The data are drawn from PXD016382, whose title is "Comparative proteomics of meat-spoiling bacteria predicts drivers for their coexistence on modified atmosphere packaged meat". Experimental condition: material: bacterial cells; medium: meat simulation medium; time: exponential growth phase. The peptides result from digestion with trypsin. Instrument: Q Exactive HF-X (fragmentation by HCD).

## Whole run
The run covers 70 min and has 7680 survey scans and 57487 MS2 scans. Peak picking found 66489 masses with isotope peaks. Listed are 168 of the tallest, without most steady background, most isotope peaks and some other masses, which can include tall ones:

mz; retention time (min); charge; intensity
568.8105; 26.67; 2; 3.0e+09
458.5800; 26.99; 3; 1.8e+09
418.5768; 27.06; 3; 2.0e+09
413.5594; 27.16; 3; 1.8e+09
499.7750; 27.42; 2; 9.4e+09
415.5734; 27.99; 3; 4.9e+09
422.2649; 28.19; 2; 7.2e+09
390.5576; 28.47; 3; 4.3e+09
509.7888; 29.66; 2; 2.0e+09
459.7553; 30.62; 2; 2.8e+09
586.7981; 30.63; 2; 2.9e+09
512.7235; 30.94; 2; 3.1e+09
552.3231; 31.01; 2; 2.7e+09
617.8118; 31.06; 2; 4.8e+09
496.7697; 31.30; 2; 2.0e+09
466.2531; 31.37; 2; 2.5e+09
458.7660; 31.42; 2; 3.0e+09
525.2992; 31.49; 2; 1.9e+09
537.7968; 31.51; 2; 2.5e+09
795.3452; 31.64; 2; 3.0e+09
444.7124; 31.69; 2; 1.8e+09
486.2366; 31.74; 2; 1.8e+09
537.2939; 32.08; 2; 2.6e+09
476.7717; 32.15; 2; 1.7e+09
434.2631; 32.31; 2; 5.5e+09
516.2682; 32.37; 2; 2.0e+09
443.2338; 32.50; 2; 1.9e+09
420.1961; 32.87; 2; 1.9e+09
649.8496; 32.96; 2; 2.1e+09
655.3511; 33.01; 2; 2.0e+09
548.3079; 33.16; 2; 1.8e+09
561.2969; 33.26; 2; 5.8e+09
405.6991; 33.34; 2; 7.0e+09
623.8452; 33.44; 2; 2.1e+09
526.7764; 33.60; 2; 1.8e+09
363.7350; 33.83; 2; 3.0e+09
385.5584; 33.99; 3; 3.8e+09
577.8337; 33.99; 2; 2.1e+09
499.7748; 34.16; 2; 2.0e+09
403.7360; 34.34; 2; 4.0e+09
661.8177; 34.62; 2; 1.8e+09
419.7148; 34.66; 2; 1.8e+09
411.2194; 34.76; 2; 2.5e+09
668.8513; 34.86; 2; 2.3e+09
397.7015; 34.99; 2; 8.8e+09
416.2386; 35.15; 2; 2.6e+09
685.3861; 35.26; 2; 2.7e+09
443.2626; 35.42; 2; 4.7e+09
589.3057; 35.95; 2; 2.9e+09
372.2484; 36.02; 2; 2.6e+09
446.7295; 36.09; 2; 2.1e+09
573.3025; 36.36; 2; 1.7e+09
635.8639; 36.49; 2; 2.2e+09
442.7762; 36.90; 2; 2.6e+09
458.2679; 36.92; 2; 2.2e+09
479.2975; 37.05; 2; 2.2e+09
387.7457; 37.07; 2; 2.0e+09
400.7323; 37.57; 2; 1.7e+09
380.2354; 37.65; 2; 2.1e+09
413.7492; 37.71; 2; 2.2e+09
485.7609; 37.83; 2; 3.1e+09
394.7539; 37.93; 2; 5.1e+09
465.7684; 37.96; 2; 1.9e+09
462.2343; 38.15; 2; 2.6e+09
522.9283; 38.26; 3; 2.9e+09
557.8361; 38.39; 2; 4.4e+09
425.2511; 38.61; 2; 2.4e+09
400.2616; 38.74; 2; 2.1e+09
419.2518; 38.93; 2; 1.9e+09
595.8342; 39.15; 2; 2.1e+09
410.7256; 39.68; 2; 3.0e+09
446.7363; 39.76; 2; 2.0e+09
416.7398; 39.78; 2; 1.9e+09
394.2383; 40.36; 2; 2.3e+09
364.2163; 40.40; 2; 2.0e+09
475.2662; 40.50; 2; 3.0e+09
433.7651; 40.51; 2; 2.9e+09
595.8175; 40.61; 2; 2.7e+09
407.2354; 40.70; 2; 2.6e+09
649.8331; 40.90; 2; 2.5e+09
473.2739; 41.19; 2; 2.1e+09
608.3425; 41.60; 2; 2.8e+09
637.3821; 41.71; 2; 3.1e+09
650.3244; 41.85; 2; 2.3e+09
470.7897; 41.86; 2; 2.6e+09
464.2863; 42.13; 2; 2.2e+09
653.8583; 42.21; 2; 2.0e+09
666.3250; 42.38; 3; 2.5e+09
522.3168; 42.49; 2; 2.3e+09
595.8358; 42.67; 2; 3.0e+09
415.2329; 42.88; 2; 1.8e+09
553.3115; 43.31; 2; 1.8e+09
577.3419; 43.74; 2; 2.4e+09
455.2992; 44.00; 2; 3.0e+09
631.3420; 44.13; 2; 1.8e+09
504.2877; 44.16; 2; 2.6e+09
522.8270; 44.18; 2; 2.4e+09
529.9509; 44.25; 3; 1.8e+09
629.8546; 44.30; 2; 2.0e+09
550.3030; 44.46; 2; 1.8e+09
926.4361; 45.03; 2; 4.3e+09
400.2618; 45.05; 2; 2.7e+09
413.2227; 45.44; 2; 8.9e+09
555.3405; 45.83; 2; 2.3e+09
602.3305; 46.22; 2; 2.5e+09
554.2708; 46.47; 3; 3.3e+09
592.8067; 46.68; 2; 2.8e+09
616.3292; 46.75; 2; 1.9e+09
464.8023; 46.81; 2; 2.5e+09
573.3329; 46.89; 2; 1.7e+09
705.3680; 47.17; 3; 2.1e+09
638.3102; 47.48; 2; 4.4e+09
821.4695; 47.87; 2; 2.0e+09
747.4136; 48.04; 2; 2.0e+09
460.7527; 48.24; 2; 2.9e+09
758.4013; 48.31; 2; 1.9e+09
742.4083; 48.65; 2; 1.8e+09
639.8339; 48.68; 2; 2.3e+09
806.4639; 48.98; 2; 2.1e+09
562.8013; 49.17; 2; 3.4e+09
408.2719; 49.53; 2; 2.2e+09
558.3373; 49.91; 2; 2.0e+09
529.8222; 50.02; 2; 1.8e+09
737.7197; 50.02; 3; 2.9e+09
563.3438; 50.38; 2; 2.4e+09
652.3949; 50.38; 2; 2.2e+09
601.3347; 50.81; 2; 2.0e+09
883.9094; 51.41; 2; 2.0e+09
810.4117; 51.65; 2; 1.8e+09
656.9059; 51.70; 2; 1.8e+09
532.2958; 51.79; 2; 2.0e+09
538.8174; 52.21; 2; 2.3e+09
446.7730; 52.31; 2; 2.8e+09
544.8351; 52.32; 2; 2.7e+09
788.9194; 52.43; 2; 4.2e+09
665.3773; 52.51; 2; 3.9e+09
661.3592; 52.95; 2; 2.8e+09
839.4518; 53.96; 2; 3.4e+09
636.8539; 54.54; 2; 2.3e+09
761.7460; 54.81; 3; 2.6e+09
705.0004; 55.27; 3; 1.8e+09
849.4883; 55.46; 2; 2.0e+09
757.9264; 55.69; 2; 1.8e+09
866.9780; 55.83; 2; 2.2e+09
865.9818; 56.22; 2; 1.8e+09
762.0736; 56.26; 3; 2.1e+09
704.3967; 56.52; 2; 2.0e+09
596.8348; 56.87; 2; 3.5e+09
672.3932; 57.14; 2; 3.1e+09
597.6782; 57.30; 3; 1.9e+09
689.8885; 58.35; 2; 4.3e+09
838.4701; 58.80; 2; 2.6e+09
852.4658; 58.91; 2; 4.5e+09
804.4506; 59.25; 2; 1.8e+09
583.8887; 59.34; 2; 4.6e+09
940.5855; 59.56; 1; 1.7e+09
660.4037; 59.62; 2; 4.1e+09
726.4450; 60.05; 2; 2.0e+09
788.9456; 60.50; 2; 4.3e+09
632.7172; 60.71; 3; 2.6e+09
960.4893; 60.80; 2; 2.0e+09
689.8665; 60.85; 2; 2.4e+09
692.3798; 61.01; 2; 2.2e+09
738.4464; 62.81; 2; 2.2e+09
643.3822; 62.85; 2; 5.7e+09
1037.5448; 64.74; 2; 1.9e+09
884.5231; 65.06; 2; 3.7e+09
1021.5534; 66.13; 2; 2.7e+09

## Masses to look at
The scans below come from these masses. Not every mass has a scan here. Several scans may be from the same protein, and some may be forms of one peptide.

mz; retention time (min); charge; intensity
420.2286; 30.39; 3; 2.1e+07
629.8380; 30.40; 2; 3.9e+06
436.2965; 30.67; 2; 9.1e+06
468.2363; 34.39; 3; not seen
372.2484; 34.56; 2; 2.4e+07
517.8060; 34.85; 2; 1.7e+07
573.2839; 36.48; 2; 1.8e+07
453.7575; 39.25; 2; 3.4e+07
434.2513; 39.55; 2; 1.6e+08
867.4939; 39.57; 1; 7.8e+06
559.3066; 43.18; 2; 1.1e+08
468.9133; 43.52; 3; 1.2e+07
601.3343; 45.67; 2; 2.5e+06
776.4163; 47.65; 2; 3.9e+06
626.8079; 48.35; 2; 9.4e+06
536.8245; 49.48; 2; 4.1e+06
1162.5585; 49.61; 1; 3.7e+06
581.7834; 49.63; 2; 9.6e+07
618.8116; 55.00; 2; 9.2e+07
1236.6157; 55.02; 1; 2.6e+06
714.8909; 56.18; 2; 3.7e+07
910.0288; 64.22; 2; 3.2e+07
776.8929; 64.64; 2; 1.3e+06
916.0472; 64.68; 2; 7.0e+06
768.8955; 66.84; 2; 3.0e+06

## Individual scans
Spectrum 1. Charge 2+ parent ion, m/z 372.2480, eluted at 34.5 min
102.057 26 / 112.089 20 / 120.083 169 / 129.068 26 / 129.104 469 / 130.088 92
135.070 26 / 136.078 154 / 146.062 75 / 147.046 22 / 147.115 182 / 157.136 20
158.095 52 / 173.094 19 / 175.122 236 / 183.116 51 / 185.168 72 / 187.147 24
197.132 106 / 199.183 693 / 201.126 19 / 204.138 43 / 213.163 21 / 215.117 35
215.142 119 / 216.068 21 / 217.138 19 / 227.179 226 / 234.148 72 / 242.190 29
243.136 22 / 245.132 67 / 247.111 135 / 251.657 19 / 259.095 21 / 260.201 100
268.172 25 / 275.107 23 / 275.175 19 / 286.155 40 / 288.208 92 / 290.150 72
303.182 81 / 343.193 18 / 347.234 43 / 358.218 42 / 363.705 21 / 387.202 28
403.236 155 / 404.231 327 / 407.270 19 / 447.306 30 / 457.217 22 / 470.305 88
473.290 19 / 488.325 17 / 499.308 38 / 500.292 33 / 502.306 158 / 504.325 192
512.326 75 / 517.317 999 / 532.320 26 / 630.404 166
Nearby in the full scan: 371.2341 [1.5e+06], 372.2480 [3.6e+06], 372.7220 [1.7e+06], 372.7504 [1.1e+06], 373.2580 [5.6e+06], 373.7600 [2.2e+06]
Identified fragments: {"112.089": "immonium R-NH3", "129.068": "int(AG)", "158.095": "y1-NH3", "173.094": "int(TA)", "175.122": "y1", "187.147": "int(IT-CO)", "197.132": "int(IT-H2O)", "199.183": "a2", "215.117": "y2-NH3", "215.142": "int(IT)", "227.179": "b2", "286.155": "y3-NH3", "303.182": "y3", "387.202": "y4-NH3", "404.231": "y4", "499.308": "y5-H2O", "500.292": "y5-NH3", "517.317": "y5", "630.404": "y6"}
Likeliest peptide: IIITAGR (confidence 0.98)

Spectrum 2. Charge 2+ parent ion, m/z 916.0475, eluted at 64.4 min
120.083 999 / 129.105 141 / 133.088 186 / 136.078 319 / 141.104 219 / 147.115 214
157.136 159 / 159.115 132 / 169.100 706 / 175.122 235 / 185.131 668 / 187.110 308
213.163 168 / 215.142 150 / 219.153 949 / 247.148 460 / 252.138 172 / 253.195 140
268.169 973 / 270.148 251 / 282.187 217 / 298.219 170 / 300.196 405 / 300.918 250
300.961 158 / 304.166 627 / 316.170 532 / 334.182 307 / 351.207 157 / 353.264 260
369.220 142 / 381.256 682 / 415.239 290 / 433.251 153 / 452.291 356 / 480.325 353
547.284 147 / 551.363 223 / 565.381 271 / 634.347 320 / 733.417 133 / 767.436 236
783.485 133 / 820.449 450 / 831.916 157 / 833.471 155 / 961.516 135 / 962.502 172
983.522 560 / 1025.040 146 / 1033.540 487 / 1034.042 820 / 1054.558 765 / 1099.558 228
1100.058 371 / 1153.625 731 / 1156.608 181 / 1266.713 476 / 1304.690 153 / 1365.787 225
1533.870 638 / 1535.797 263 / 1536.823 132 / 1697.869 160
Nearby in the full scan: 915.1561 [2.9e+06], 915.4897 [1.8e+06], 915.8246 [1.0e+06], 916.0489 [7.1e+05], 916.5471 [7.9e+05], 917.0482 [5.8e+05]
Identified fragments: {"129.105": "y1-H2O", "136.078": "immonium Y", "147.115": "y1", "157.136": "a2", "185.131": "b2", "268.169": "int(PAV)", "282.187": "int(AIP)", "298.219": "b3", "334.182": "int(VAY)", "381.256": "int(IPAV)", "480.325": "int(PAVIV)", "551.363": "int(PAVIVA)", "565.381": "b6", "634.347": "y6", "733.417": "y7", "767.436": "y15(2+)", "820.449": "y8", "983.522": "y9", "1054.558": "y10", "1153.625": "y11", "1266.713": "y12", "1365.787": "y13", "1533.870": "y15"}
Likeliest peptide: IAIPAVIVAYSVGTDTIK (confidence 0.99)

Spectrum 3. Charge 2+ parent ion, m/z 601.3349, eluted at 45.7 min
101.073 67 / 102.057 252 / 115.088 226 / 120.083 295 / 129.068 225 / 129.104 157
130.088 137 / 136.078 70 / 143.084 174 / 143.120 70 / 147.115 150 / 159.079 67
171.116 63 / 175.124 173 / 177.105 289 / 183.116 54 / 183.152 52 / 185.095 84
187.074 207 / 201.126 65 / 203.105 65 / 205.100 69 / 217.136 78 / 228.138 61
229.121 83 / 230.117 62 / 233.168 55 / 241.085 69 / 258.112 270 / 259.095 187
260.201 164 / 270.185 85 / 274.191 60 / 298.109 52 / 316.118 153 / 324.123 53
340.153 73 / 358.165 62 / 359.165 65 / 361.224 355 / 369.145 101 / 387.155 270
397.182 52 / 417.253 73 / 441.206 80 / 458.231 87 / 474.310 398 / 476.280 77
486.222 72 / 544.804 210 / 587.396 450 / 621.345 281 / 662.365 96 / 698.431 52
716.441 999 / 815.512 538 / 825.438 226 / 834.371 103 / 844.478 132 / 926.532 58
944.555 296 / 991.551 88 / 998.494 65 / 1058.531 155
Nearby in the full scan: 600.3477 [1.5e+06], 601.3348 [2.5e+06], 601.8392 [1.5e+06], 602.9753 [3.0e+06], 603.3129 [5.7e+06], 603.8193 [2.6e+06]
Identified fragments: {"101.073": "a2", "102.057": "immonium E", "129.068": "b2", "159.079": "int(GE-CO)", "175.124": "y1", "183.116": "int(IS-H2O)", "187.074": "int(GE)", "201.126": "int(IS)", "229.121": "int(EV)", "230.117": "a3", "241.085": "int(EE-H2O)", "258.112": "b3", "259.095": "int(EE)", "274.191": "y2", "298.109": "int(GEE-H2O)", "316.118": "int(GEE)", "340.153": "int(EEV-H2O)", "358.165": "int(EEV)", "361.224": "y3", "369.145": "b4-H2O", "387.155": "b4", "458.231": "a5", "474.310": "y4", "486.222": "b5", "587.396": "y5", "698.431": "y6-H2O", "716.441": "y6", "815.512": "y7", "944.555": "y8"}
Likeliest peptide: AGEEVEIISVR (confidence 0.99)

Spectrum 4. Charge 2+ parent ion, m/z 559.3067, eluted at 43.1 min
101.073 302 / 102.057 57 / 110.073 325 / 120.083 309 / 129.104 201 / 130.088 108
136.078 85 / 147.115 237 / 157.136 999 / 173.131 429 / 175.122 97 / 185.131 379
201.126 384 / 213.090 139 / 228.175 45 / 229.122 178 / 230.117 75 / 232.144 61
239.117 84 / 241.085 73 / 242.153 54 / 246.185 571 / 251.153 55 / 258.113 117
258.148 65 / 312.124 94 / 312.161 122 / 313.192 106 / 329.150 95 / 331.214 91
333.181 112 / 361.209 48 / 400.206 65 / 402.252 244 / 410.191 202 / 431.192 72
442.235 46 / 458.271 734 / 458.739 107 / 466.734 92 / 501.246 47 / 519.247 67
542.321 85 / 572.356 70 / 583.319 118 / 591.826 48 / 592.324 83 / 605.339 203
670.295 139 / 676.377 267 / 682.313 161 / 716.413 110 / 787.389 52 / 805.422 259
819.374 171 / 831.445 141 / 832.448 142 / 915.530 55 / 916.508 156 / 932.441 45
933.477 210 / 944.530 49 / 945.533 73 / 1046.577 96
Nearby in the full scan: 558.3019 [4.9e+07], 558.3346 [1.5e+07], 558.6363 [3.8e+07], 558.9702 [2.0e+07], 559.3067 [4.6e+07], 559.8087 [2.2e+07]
Identified fragments: {"101.073": "immonium Q", "102.057": "immonium E", "120.083": "immonium F", "129.104": "y1-H2O", "130.088": "y1-NH3", "147.115": "y1", "157.136": "a2", "185.131": "b2", "228.175": "y2-H2O", "246.185": "y2", "312.161": "int(PDV)", "313.192": "b3", "329.150": "int(QEA)", "442.235": "b4", "458.271": "y4", "605.339": "y5", "676.377": "y6", "805.422": "y7", "933.477": "y8", "1046.577": "y9"}
Likeliest peptide: AIQEAFPDVK (confidence 0.99)

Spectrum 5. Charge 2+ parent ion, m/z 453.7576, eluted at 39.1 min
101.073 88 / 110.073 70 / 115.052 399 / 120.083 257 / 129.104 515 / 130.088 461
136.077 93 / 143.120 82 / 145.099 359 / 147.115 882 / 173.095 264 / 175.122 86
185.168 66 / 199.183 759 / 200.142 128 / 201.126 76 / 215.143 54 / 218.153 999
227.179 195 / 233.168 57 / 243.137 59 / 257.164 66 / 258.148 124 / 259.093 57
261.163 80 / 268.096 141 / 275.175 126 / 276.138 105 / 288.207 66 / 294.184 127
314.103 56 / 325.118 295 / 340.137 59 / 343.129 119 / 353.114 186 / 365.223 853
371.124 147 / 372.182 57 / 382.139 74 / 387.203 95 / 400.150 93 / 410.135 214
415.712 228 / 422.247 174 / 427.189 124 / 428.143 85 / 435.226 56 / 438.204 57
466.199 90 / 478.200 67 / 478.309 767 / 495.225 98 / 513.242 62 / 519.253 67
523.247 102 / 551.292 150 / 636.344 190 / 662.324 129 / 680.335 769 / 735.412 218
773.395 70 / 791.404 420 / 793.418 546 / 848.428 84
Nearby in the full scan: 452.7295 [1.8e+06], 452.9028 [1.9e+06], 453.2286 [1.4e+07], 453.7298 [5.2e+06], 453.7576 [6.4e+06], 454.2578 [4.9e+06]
Identified fragments: {"101.073": "immonium Q", "120.083": "immonium F", "129.104": "y1-H2O", "130.088": "y1-NH3", "147.115": "y1", "199.183": "a2", "227.179": "b2", "257.164": "y2-H2O", "258.148": "y2-NH3", "275.175": "y2", "372.182": "int(LEE)", "422.247": "y3", "519.253": "int(LEEF)", "551.292": "y4", "662.324": "y5-H2O", "680.335": "y5", "793.418": "y6"}
Likeliest peptide: ILEEFQK (confidence 0.99)

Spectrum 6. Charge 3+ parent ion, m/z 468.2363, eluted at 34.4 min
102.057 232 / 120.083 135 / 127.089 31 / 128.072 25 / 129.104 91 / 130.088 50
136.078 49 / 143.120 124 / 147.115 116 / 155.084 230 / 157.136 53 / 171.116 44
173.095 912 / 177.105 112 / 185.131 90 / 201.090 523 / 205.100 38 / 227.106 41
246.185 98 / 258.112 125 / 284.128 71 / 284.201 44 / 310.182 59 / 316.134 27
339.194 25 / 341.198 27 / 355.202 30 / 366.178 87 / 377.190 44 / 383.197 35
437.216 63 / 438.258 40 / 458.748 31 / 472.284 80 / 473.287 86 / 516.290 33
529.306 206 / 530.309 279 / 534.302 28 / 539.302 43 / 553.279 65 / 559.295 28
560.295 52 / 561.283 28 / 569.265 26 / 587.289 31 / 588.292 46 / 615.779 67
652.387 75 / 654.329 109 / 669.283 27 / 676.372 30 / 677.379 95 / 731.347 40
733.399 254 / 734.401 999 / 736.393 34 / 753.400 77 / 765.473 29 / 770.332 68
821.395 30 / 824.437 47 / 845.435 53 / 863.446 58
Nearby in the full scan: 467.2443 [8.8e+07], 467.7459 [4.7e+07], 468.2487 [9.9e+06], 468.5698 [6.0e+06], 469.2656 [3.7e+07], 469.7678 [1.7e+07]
Identified fragments: {"102.057": "a1", "129.104": "y1-H2O", "130.088": "y1-NH3", "136.078": "immonium Y", "147.115": "y1", "310.182": "y2", "516.290": "b4-H2O", "534.302": "b4", "669.283": "y5", "770.332": "y6"}
Likeliest peptide: EKYIVTEDDYK (confidence 0.99)
Probable second peptide in the scan: AEGFGPEVK, 2+, precursor 467.24. Ions: b2 201.090, y2 246.185, b3 258.112, y4 472.284, y5 529.306, y6 676.372, y7 733.399

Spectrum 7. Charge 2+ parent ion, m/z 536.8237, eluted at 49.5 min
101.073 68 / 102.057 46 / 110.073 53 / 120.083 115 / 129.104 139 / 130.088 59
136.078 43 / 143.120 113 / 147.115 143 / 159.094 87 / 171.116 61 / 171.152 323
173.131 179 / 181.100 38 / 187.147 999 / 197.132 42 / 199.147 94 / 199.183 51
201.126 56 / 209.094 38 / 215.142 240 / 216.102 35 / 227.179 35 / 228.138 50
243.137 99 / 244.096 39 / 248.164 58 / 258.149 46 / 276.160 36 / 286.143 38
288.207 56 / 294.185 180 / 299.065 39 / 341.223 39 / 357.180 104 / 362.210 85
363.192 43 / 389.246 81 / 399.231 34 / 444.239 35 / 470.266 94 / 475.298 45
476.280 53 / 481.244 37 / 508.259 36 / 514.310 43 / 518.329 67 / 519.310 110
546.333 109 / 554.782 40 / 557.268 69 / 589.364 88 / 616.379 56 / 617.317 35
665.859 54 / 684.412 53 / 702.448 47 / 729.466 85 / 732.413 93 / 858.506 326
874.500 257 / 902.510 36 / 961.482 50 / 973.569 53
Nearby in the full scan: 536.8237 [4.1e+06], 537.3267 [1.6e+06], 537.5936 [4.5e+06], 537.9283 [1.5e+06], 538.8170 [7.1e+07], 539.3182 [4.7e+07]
Identified fragments: {"129.104": "y1-H2O", "130.088": "y1-NH3", "147.115": "y1", "171.152": "a2", "199.147": "b2", "248.164": "y2", "286.143": "int(GDI)", "363.192": "y3", "399.231": "int(GDIL)", "476.280": "y4", "589.364": "y5", "702.448": "y6", "874.500": "y8", "973.569": "y9"}
Likeliest peptide: VVGDILLDTK (confidence 0.99)

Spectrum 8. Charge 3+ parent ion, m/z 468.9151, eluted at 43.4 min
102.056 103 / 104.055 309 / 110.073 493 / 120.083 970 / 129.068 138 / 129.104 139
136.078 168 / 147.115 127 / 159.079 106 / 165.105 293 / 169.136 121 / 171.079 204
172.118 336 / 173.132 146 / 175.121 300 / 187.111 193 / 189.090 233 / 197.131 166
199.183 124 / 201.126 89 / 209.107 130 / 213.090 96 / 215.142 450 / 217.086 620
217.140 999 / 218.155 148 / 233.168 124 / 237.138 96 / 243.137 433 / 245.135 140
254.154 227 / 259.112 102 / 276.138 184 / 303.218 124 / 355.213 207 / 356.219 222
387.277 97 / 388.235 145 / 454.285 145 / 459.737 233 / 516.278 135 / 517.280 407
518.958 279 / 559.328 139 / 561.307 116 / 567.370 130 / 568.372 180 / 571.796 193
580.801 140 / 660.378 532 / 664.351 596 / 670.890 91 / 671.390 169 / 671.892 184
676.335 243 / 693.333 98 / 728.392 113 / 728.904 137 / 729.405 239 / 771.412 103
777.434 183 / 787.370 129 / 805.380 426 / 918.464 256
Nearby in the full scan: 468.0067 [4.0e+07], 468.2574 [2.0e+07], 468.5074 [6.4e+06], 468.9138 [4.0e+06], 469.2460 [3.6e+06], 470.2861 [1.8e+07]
Identified fragments: {"102.056": "immonium E", "104.055": "immonium M", "175.121": "y1", "217.140": "a2", "245.135": "b2", "303.218": "y2", "459.737": "y7(2+)", "516.278": "y8(2+)", "561.307": "y4", "571.796": "y9-H2O(2+)", "580.801": "y9(2+)", "676.335": "y5", "787.370": "y6-H2O", "805.380": "y6", "918.464": "y7"}
Likeliest peptide: MIELIEDEEKR (confidence 0.99)

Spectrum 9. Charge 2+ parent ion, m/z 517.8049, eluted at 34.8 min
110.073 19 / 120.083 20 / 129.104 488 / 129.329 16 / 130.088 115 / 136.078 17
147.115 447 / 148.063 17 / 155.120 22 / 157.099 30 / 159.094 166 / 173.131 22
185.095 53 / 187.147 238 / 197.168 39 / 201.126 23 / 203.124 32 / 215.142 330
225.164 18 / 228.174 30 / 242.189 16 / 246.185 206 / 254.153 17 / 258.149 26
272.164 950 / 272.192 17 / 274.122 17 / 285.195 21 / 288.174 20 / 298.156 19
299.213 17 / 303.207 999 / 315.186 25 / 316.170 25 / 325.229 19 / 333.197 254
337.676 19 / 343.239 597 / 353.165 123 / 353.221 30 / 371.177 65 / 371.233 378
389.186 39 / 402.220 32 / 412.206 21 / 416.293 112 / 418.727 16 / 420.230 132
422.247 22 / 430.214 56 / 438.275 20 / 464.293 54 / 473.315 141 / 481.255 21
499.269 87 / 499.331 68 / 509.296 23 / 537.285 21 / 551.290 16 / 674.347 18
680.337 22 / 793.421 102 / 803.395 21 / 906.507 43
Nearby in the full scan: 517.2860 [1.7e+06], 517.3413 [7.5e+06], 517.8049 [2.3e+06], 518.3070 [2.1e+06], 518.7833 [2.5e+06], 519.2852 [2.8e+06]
Compared with scan 5, this peptide measures about 128.09 Da heavier. Shared peaks include scan 5's y1, y3, y4, y5 and y6.
Identified fragments: {"120.083": "immonium F", "129.104": "y1-H2O", "130.088": "y1-NH3", "147.115": "y1", "225.164": "b2-NH3", "242.189": "b2", "258.149": "y2-NH3", "422.247": "y3", "509.296": "precursor-NH3(2+)", "551.290": "y4", "680.337": "y5", "793.421": "y6", "906.507": "y7"}
Likeliest peptide: KILEEFQK (confidence 0.90)

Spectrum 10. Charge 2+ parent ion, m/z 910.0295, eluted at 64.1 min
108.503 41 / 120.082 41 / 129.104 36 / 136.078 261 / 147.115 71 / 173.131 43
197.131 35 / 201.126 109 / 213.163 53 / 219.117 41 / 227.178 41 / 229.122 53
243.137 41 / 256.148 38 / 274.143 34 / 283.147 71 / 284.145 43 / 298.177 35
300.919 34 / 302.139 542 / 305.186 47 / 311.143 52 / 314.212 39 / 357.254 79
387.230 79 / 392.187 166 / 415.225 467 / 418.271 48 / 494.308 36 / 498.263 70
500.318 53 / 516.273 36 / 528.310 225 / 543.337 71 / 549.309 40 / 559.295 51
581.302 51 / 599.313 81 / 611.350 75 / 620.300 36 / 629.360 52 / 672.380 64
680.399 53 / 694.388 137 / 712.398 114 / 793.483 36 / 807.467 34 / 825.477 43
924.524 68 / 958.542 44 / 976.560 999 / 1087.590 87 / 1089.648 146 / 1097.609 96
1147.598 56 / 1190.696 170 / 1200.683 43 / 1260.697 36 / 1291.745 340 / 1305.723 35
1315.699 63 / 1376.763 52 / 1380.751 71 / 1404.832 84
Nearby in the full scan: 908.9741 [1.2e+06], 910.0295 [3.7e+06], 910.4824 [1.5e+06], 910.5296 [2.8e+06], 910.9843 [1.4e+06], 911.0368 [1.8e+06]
Identified fragments: {"120.082": "immonium F", "129.104": "y1-H2O", "147.115": "y1", "201.126": "y2-NH3", "213.163": "int(VL)", "227.178": "int(LI)", "274.143": "a3", "302.139": "b3", "305.186": "y3", "314.212": "int(LLS)", "387.230": "a4", "415.225": "b4", "418.271": "y4", "500.318": "a5", "528.310": "b5", "559.295": "int(PSFNL)", "611.350": "b6-H2O", "629.360": "b6", "672.380": "int(PSFNLL)", "712.398": "b7-H2O", "825.477": "b8-H2O", "958.542": "y9-H2O", "976.560": "y9", "1089.648": "y10", "1190.696": "y11", "1291.745": "y12", "1404.832": "y13"}
Likeliest peptide: SDVLITTIPSFNLLSAK (confidence 0.99)
Probable second peptide in the scan: LDYLDLYMIHWPIK, 2+, precursor 910.48. Ions: b2 229.122, y3 357.254, b3 392.187, y4 543.337, b5 620.300, y5 680.399, y6 793.483, y7 924.524, y8 1087.590, y9 1200.683, y10 1315.699

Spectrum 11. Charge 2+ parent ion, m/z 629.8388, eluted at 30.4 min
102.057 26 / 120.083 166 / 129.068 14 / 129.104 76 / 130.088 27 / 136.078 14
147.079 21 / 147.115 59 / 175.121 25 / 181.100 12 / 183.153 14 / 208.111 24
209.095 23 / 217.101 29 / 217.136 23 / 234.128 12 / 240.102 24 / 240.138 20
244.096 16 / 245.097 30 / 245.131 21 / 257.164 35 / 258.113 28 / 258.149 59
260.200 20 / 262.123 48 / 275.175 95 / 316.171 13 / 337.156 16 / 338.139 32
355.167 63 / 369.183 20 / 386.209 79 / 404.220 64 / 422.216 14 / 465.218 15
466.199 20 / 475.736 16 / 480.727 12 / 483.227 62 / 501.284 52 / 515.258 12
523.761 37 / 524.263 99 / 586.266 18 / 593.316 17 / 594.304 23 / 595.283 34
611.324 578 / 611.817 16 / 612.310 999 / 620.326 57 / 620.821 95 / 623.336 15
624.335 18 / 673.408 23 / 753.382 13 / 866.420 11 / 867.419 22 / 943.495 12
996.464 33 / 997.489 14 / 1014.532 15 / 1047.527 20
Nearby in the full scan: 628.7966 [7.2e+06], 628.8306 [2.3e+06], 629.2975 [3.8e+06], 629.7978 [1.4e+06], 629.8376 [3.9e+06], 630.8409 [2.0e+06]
Identified fragments: {"175.121": "y1", "240.102": "b3-H2O", "245.131": "y2-NH3", "258.113": "b3", "386.209": "y7-NH3(2+)", "501.284": "y9(2+)", "586.266": "b6", "673.408": "y6", "866.420": "b9-H2O", "867.419": "b9-NH3"}
Likeliest peptide: AADRGDLNAISR (confidence 0.90)

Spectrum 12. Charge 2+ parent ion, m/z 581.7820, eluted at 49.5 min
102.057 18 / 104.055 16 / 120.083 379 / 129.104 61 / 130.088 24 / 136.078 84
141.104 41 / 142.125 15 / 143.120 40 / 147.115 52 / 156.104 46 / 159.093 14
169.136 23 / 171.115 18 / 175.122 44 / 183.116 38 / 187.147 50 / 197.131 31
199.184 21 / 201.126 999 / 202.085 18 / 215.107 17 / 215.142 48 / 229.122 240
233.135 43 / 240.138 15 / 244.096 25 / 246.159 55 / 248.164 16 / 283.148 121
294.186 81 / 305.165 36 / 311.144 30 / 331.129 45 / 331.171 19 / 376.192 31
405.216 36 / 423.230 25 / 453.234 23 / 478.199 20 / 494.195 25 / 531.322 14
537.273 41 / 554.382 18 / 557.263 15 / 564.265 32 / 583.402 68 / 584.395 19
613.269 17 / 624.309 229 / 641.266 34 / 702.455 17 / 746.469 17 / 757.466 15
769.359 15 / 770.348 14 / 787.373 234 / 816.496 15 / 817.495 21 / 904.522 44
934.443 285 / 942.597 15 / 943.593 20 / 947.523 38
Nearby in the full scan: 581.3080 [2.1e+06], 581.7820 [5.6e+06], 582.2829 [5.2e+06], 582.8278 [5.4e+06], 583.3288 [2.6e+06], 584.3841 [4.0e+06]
Identified fragments: {"102.057": "immonium E", "120.083": "immonium F", "129.104": "y1-H2O", "130.088": "y1-NH3", "136.078": "immonium Y", "147.115": "y1", "201.126": "a2", "202.085": "int(SN)", "229.122": "b2", "244.096": "int(NE)", "283.148": "int(FY-CO)", "294.186": "y2", "311.144": "int(FY)", "331.129": "int(SNE)", "376.192": "b3", "405.216": "y3-H2O", "423.230": "y3", "478.199": "int(SNEF)", "494.195": "int(YSNE)", "537.273": "y4", "624.309": "y5", "769.359": "y6-H2O", "770.348": "y6-NH3", "787.373": "y6", "934.443": "y7"}
Likeliest peptide: DIFYSNEFK (confidence 0.99)

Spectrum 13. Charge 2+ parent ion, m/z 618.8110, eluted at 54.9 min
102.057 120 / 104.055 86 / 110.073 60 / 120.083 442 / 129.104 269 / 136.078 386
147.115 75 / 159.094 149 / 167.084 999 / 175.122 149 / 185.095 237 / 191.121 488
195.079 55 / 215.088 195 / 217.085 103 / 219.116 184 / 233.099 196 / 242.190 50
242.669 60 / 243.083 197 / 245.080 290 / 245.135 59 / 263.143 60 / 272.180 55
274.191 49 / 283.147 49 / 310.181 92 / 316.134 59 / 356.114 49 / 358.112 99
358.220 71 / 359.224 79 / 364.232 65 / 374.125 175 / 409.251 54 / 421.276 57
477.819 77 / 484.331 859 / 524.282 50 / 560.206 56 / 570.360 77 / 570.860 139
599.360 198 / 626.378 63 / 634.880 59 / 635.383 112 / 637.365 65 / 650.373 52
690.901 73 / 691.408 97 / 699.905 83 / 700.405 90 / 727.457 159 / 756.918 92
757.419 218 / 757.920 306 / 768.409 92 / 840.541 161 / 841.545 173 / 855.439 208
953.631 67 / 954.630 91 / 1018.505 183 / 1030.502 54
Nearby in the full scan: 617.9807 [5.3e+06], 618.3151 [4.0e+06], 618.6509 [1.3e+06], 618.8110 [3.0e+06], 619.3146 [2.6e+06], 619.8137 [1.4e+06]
Identified fragments: {"104.055": "immonium M", "120.083": "immonium F", "129.104": "y1-H2O", "136.078": "immonium Y", "147.115": "y1", "191.121": "a2", "219.116": "b2", "310.181": "y2", "409.251": "y3", "524.282": "y4", "637.365": "y5", "768.409": "y6", "855.439": "y7", "1018.505": "y8"}
Likeliest peptide: AFYSMLDVYK (confidence 0.99)

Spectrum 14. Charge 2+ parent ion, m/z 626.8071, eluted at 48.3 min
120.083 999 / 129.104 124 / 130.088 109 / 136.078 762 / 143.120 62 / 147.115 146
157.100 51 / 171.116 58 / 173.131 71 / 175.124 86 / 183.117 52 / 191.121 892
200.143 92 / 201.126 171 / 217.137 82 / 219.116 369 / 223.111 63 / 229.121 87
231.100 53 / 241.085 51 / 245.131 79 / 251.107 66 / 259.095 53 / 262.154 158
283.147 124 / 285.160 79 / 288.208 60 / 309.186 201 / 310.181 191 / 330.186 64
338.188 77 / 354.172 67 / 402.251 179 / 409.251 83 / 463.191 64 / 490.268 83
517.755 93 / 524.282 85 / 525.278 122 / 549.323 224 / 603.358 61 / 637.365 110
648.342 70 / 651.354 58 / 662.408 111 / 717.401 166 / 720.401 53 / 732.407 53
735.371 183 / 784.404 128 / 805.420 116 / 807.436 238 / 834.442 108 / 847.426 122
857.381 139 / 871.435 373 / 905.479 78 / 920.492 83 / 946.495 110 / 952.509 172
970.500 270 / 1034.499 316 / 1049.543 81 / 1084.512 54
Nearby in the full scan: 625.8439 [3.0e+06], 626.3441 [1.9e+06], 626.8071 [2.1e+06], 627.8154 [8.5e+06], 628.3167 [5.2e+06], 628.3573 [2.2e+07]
Against scan 13, the neutral mass is about 15.99 Da heavier. Recurring here: that scan's b2, y1, y2, y3, y4 and y5. Shifted by that mass: that scan's y6 to 784.404, y7 to 871.435, y8 to 1034.499.
Identified fragments: {"120.083": "immonium F", "129.104": "y1-H2O", "130.088": "y1-NH3", "136.078": "immonium Y", "147.115": "y1", "191.121": "a2", "219.116": "b2", "223.111": "int(YS-CO)", "229.121": "int(LD)", "251.107": "int(YS)", "310.181": "y2", "409.251": "y3", "463.191": "int(SM[Oxidation]LD)", "517.755": "y8(2+)", "524.282": "y4", "637.365": "y5", "720.401": "y6-CH4SO", "784.404": "y6", "807.436": "y7-CH4SO", "871.435": "y7", "970.500": "y8-CH4SO", "1034.499": "y8"}
Likeliest peptide: AFYSM[Oxidation]LDVYK (confidence 0.99)
Probable second peptide in the scan: ISFAVSSAIDSR, 2+, precursor 626.84. Ions: y1 175.124, b2 201.126, y2 262.154, y4 490.268, y6 648.342, y7 735.371, y8 834.442, y9 905.479

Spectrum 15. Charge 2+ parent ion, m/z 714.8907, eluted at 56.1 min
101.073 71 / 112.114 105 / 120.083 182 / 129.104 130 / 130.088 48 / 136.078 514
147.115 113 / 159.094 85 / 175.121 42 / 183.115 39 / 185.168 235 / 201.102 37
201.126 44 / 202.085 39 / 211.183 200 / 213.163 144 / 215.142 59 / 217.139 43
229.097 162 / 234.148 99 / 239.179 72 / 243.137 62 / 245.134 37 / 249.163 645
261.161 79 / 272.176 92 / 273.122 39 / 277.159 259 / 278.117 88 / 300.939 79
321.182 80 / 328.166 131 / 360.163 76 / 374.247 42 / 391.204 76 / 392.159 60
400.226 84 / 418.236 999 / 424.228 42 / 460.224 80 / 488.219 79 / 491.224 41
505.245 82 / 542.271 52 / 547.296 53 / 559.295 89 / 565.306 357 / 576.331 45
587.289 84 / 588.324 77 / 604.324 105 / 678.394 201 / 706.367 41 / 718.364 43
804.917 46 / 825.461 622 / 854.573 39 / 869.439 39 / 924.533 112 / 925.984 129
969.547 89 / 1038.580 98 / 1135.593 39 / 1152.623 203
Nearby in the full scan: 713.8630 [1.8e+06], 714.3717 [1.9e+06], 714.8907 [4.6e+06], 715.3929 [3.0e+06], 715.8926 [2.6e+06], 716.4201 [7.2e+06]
Identified fragments: {"120.083": "immonium F", "129.104": "y1-H2O", "130.088": "y1-NH3", "136.078": "immonium Y", "147.115": "y1", "201.102": "int(NN-CO)", "229.097": "int(NN)", "234.148": "y2", "245.134": "int(FP)", "249.163": "a2", "261.161": "int(FL)", "277.159": "b2", "278.117": "int(YN)", "321.182": "y3", "328.166": "int(NNV)", "391.204": "b3", "392.159": "int(YNN)", "400.226": "y4-H2O", "418.236": "y4", "488.219": "b4-NH3", "505.245": "b4", "547.296": "y5-H2O", "565.306": "y5", "587.289": "b5-NH3", "678.394": "y6", "825.461": "y7", "924.533": "y8", "1038.580": "y9", "1135.593": "y10-NH3", "1152.623": "y10"}
Likeliest peptide: LYNNVFLFPSSK (confidence 0.99)

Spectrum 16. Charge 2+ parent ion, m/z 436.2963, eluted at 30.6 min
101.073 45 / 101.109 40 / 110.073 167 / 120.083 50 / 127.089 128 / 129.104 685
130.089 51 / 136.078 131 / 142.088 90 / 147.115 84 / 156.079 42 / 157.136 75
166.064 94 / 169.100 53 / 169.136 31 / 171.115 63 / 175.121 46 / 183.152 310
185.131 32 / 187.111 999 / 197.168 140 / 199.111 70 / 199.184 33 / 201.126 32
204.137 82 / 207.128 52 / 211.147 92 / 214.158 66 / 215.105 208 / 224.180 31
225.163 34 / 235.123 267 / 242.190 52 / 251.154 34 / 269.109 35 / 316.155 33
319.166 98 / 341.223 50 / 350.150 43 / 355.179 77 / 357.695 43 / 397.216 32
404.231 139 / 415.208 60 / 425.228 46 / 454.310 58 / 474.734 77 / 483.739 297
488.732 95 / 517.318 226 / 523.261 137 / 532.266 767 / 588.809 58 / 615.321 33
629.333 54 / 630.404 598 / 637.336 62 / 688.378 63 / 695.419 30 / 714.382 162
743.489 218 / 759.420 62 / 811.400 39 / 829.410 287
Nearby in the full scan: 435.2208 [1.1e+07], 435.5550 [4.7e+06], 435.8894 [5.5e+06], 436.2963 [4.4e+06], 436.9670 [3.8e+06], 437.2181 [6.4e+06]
Compared with scan 1, the neutral mass is about 128.10 Da heavier. Recurring here: that scan's y1, y4, y5 and y6.
Identified fragments: {"101.109": "a1", "175.121": "y1", "224.180": "b2-H2O", "225.163": "b2-NH3", "242.190": "b2", "404.231": "y4", "517.318": "y5", "630.404": "y6", "743.489": "y7"}
Likeliest peptide: KIIITAGR (confidence 0.99)

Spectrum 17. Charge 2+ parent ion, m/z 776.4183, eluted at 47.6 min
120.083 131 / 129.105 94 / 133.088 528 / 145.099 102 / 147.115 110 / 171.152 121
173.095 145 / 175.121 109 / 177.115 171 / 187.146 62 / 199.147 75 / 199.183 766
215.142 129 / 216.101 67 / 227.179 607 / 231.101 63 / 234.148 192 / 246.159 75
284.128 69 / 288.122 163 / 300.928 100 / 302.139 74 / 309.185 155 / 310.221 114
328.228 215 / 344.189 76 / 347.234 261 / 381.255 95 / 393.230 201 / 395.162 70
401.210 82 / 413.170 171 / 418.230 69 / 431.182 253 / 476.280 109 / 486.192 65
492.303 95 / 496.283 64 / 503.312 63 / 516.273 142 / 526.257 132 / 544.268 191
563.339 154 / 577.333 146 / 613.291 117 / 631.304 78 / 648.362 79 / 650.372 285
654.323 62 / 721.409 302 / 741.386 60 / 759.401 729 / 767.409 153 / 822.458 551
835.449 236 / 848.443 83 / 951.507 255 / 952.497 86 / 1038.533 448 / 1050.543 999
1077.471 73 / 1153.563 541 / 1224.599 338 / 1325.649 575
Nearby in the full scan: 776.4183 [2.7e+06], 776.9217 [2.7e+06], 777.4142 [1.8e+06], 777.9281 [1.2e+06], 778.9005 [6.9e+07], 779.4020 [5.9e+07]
Identified fragments: {"120.083": "immonium F", "145.099": "int(TA-CO)", "173.095": "int(TA)", "175.121": "y1", "187.146": "int(LT-CO)", "199.183": "a2", "215.142": "int(LT)", "227.179": "b2", "231.101": "int(ET)", "246.159": "y2", "284.128": "int(ETA-H2O)", "288.122": "int(TAD)", "302.139": "int(ETA)", "310.221": "b3-H2O", "328.228": "b3", "381.255": "b4-H2O", "393.230": "y3", "401.210": "int(LTAD)", "492.303": "y4", "496.283": "b5-H2O", "563.339": "y5", "650.372": "y6", "654.323": "y13-H2O(2+)", "721.409": "y7", "767.409": "precursor-H2O(2+)", "822.458": "y8", "951.507": "y9", "1038.533": "y10", "1153.563": "y11", "1224.599": "y12", "1325.649": "y13"}
Likeliest peptide: ILTADSETASAVFAR (confidence 0.99)

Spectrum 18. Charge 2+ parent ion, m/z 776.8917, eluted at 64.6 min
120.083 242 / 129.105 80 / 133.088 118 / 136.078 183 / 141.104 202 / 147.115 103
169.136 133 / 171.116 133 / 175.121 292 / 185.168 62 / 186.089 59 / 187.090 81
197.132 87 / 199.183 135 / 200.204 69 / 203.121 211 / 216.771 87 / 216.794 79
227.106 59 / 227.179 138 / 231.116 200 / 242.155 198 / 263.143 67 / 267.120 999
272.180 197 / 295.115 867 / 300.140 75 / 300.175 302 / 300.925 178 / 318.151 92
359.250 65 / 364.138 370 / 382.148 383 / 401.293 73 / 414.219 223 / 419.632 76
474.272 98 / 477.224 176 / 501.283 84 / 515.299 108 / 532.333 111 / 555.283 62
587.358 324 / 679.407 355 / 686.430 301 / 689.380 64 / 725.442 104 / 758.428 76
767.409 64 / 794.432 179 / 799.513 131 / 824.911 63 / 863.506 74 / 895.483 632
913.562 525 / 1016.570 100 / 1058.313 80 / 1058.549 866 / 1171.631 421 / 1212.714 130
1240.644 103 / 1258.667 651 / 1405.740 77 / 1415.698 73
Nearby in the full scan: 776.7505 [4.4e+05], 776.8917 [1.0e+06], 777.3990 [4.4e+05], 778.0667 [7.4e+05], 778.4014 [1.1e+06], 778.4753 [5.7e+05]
Identified fragments: {"120.083": "immonium F", "136.078": "immonium Y", "175.121": "y1", "199.183": "int(LI-CO)", "227.179": "int(LI)", "231.116": "b2-CH4SO", "267.120": "a2", "295.115": "b2", "318.151": "b3-CH4SO", "364.138": "b3-H2O", "382.148": "b3", "401.293": "y3", "477.224": "b4-H2O", "532.333": "y4", "679.407": "y5", "794.432": "y6", "895.483": "y7", "1058.549": "y8", "1171.631": "y9", "1258.667": "y10", "1405.740": "y11"}
Likeliest peptide: M[Oxidation]FSLYTDFMLIR (confidence 0.99)

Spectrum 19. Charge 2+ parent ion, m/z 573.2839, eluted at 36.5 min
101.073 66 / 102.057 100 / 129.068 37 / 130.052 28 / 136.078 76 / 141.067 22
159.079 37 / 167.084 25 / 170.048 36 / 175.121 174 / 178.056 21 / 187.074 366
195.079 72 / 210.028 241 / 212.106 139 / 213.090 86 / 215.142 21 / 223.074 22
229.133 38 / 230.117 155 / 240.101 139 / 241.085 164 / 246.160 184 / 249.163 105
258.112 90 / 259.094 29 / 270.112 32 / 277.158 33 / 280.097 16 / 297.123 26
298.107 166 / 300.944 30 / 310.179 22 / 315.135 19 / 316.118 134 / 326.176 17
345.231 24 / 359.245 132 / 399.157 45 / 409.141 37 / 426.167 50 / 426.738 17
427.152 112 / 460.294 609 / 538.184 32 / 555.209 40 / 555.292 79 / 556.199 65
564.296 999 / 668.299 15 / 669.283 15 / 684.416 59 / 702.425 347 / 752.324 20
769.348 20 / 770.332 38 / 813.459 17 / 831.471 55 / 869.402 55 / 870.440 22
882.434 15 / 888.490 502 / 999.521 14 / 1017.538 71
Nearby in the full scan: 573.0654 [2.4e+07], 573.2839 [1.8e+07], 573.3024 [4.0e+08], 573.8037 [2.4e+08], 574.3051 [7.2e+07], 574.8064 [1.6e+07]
Compared with scan 6, this peptide measures about 257.13 Da lighter. The peaks in common include scan 6's y2, y5 and y6.
Identified fragments: {"102.057": "immonium E", "136.078": "immonium Y", "249.163": "a2", "277.158": "b2", "310.179": "y2", "669.283": "y5", "752.324": "y6-H2O", "770.332": "y6", "869.402": "y7"}
Likeliest peptide: YIVTEDDYK (confidence 0.90)
Probable second peptide in the scan: QEGEEITIAR, 2+, precursor 573.30. Ions: y1 175.121, y2 246.160, b2 258.112, b3 315.135, y3 359.245, y4 460.294, y6 702.425, y7 831.471, y8 888.490, y9 1017.538

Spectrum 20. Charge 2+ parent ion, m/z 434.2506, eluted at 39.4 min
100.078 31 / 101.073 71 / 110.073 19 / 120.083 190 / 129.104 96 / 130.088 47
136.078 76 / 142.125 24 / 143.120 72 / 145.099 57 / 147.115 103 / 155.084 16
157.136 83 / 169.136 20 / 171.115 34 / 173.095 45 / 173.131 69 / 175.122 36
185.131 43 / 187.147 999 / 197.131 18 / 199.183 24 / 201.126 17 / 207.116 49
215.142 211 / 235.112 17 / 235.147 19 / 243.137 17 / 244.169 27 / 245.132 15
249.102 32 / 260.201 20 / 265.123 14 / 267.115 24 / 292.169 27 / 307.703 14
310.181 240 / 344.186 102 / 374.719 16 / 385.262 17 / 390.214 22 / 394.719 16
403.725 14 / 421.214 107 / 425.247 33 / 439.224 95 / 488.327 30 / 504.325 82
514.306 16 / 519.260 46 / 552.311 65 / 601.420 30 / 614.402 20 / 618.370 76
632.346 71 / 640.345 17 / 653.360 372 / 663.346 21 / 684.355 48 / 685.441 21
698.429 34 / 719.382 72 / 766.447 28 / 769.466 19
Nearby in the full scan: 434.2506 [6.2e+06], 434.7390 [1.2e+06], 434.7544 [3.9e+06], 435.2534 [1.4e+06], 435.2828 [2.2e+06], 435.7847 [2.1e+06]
Identified fragments: {"129.104": "y1-H2O", "130.088": "y1-NH3", "136.078": "immonium Y", "147.115": "y1", "187.147": "a2", "197.131": "b2-H2O", "215.142": "b2", "243.137": "int(IE)", "292.169": "y2-H2O", "310.181": "y2", "344.186": "int(TIE)", "374.719": "y6-H2O(2+)", "421.214": "y3-H2O", "425.247": "precursor-H2O(2+)", "439.224": "y3", "552.311": "y4", "653.360": "y5", "766.447": "y6"}
Likeliest peptide: TLTIEYK (confidence 0.99)

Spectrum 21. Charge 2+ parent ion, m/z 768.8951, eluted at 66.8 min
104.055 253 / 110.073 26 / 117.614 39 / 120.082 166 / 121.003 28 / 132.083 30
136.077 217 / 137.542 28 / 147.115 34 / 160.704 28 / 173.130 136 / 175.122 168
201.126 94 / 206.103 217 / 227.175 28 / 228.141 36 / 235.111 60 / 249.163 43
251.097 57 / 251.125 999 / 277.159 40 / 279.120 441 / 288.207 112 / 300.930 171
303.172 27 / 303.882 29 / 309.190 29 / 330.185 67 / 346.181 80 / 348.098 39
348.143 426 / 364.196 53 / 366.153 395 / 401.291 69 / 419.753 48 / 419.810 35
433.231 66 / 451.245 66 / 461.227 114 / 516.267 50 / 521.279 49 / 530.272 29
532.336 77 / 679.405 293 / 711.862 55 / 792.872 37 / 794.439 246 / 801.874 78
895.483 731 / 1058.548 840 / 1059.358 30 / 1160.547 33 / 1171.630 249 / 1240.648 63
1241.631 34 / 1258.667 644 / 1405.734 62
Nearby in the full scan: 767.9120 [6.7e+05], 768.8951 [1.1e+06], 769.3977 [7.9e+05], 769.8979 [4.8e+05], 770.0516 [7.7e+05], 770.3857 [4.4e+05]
Against scan 18, this peptide measures about 15.99 Da lighter. The peaks in common include that scan's y4, y5, y6, y7, y8, y9, y10 and y11. Moved by the same mass: that scan's b2 to 279.120, b3 to 366.153.
Identified fragments: {"104.055": "immonium M", "120.082": "immonium F", "136.077": "immonium Y", "173.130": "int(SL-CO)", "175.122": "y1", "201.126": "int(SL)", "235.111": "int(FS)", "249.163": "int(LY-CO)", "251.125": "a2", "277.159": "int(LY)", "279.120": "b2", "288.207": "y2", "348.143": "b3-H2O", "366.153": "b3", "401.291": "y3", "461.227": "b4-H2O", "532.336": "y4", "679.405": "y5", "794.439": "y6", "895.483": "y7", "1058.548": "y8", "1171.630": "y9", "1240.648": "y10-H2O", "1241.631": "y10-NH3", "1258.667": "y10", "1405.734": "y11"}
Likeliest peptide: MFSLYTDFMLIR (confidence 0.99)

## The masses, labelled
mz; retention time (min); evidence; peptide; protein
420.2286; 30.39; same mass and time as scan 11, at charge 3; AADRGDLNAISR; levF
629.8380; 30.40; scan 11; AADRGDLNAISR; levF
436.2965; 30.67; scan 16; KIIITAGR; Glycosyltransferase family 4 protein (A0A1D2KXV3)
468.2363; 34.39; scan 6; EKYIVTEDDYK; Uncharacterized protein (A0A1D2KJ00)
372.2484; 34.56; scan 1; IIITAGR; Glycosyltransferase family 4 protein (A0A1D2KXV3)
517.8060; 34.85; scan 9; KILEEFQK; Glycosyltransferase family 4 protein (A0A1D2KXV3)
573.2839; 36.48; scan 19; YIVTEDDYK; Uncharacterized protein (A0A1D2KJ00)
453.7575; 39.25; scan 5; ILEEFQK; Glycosyltransferase family 4 protein (A0A1D2KXV3)
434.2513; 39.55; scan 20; TLTIEYK; Uncharacterized protein (A0A1D2KJ00)
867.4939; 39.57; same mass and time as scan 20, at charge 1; TLTIEYK; Uncharacterized protein (A0A1D2KJ00)
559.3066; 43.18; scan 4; AIQEAFPDVK; hinT
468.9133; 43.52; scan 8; MIELIEDEEKR; Glycosyltransferase family 4 protein (A0A1D2KXV3)
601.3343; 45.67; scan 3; AGEEVEIISVR; Glycosyltransferase family 4 protein (A0A1D2KXV3)
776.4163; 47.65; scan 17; ILTADSETASAVFAR; hinT
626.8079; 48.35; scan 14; AFYSM[Oxidation]LDVYK; Uncharacterized protein (A0A1D2KJ00)
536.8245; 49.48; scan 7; VVGDILLDTK; tcyJ
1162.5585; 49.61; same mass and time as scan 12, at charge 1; DIFYSNEFK; Uncharacterized protein (A0A1D2KJ00)
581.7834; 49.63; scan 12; DIFYSNEFK; Uncharacterized protein (A0A1D2KJ00)
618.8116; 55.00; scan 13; AFYSMLDVYK; Uncharacterized protein (A0A1D2KJ00)
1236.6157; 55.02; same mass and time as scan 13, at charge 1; AFYSMLDVYK; Uncharacterized protein (A0A1D2KJ00)
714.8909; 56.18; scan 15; LYNNVFLFPSSK; Glycosyltransferase family 4 protein (A0A1D2KXV3)
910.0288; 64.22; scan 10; SDVLITTIPSFNLLSAK; Glycosyltransferase family 4 protein (A0A1D2KXV3)
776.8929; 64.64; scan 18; M[Oxidation]FSLYTDFMLIR; Glycosyltransferase family 4 protein (A0A1D2KXV3)
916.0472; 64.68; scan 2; IAIPAVIVAYSVGTDTIK; levF
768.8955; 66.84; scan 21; MFSLYTDFMLIR; Glycosyltransferase family 4 protein (A0A1D2KXV3)

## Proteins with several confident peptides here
- Scans 1, 3, 5, 8, 9, 10, 15, 16, 18 and 21: 9 peptides of Glycosyltransferase family 4 protein (CNY62_02900, A0A1D2KXV3). These scans cover residues 30-40, 96-107, 114-130, 208-215, 262-281 and 341-351 of its 383 residues.
- Scans 2 and 11: 2 peptides of PTS mannose/fructose/sorbose transporter subunit IIC (levF, A0A1D2KXC6). These scans cover residues 127-138 and 151-168 of its 271 residues.
- Scans 4 and 17: 2 peptides of HIT family protein (hinT, A0A1D2KB85). These scans cover residues 52-66 and 73-82 of its 144 residues.
- Scans 6, 12, 13, 14, 19 and 20: 5 peptides of Uncharacterized protein (BTBSAS_110049, A0A1D2KJ00). These scans cover residues 19-27, 102-111, 123-129 and 152-162 of its 176 residues.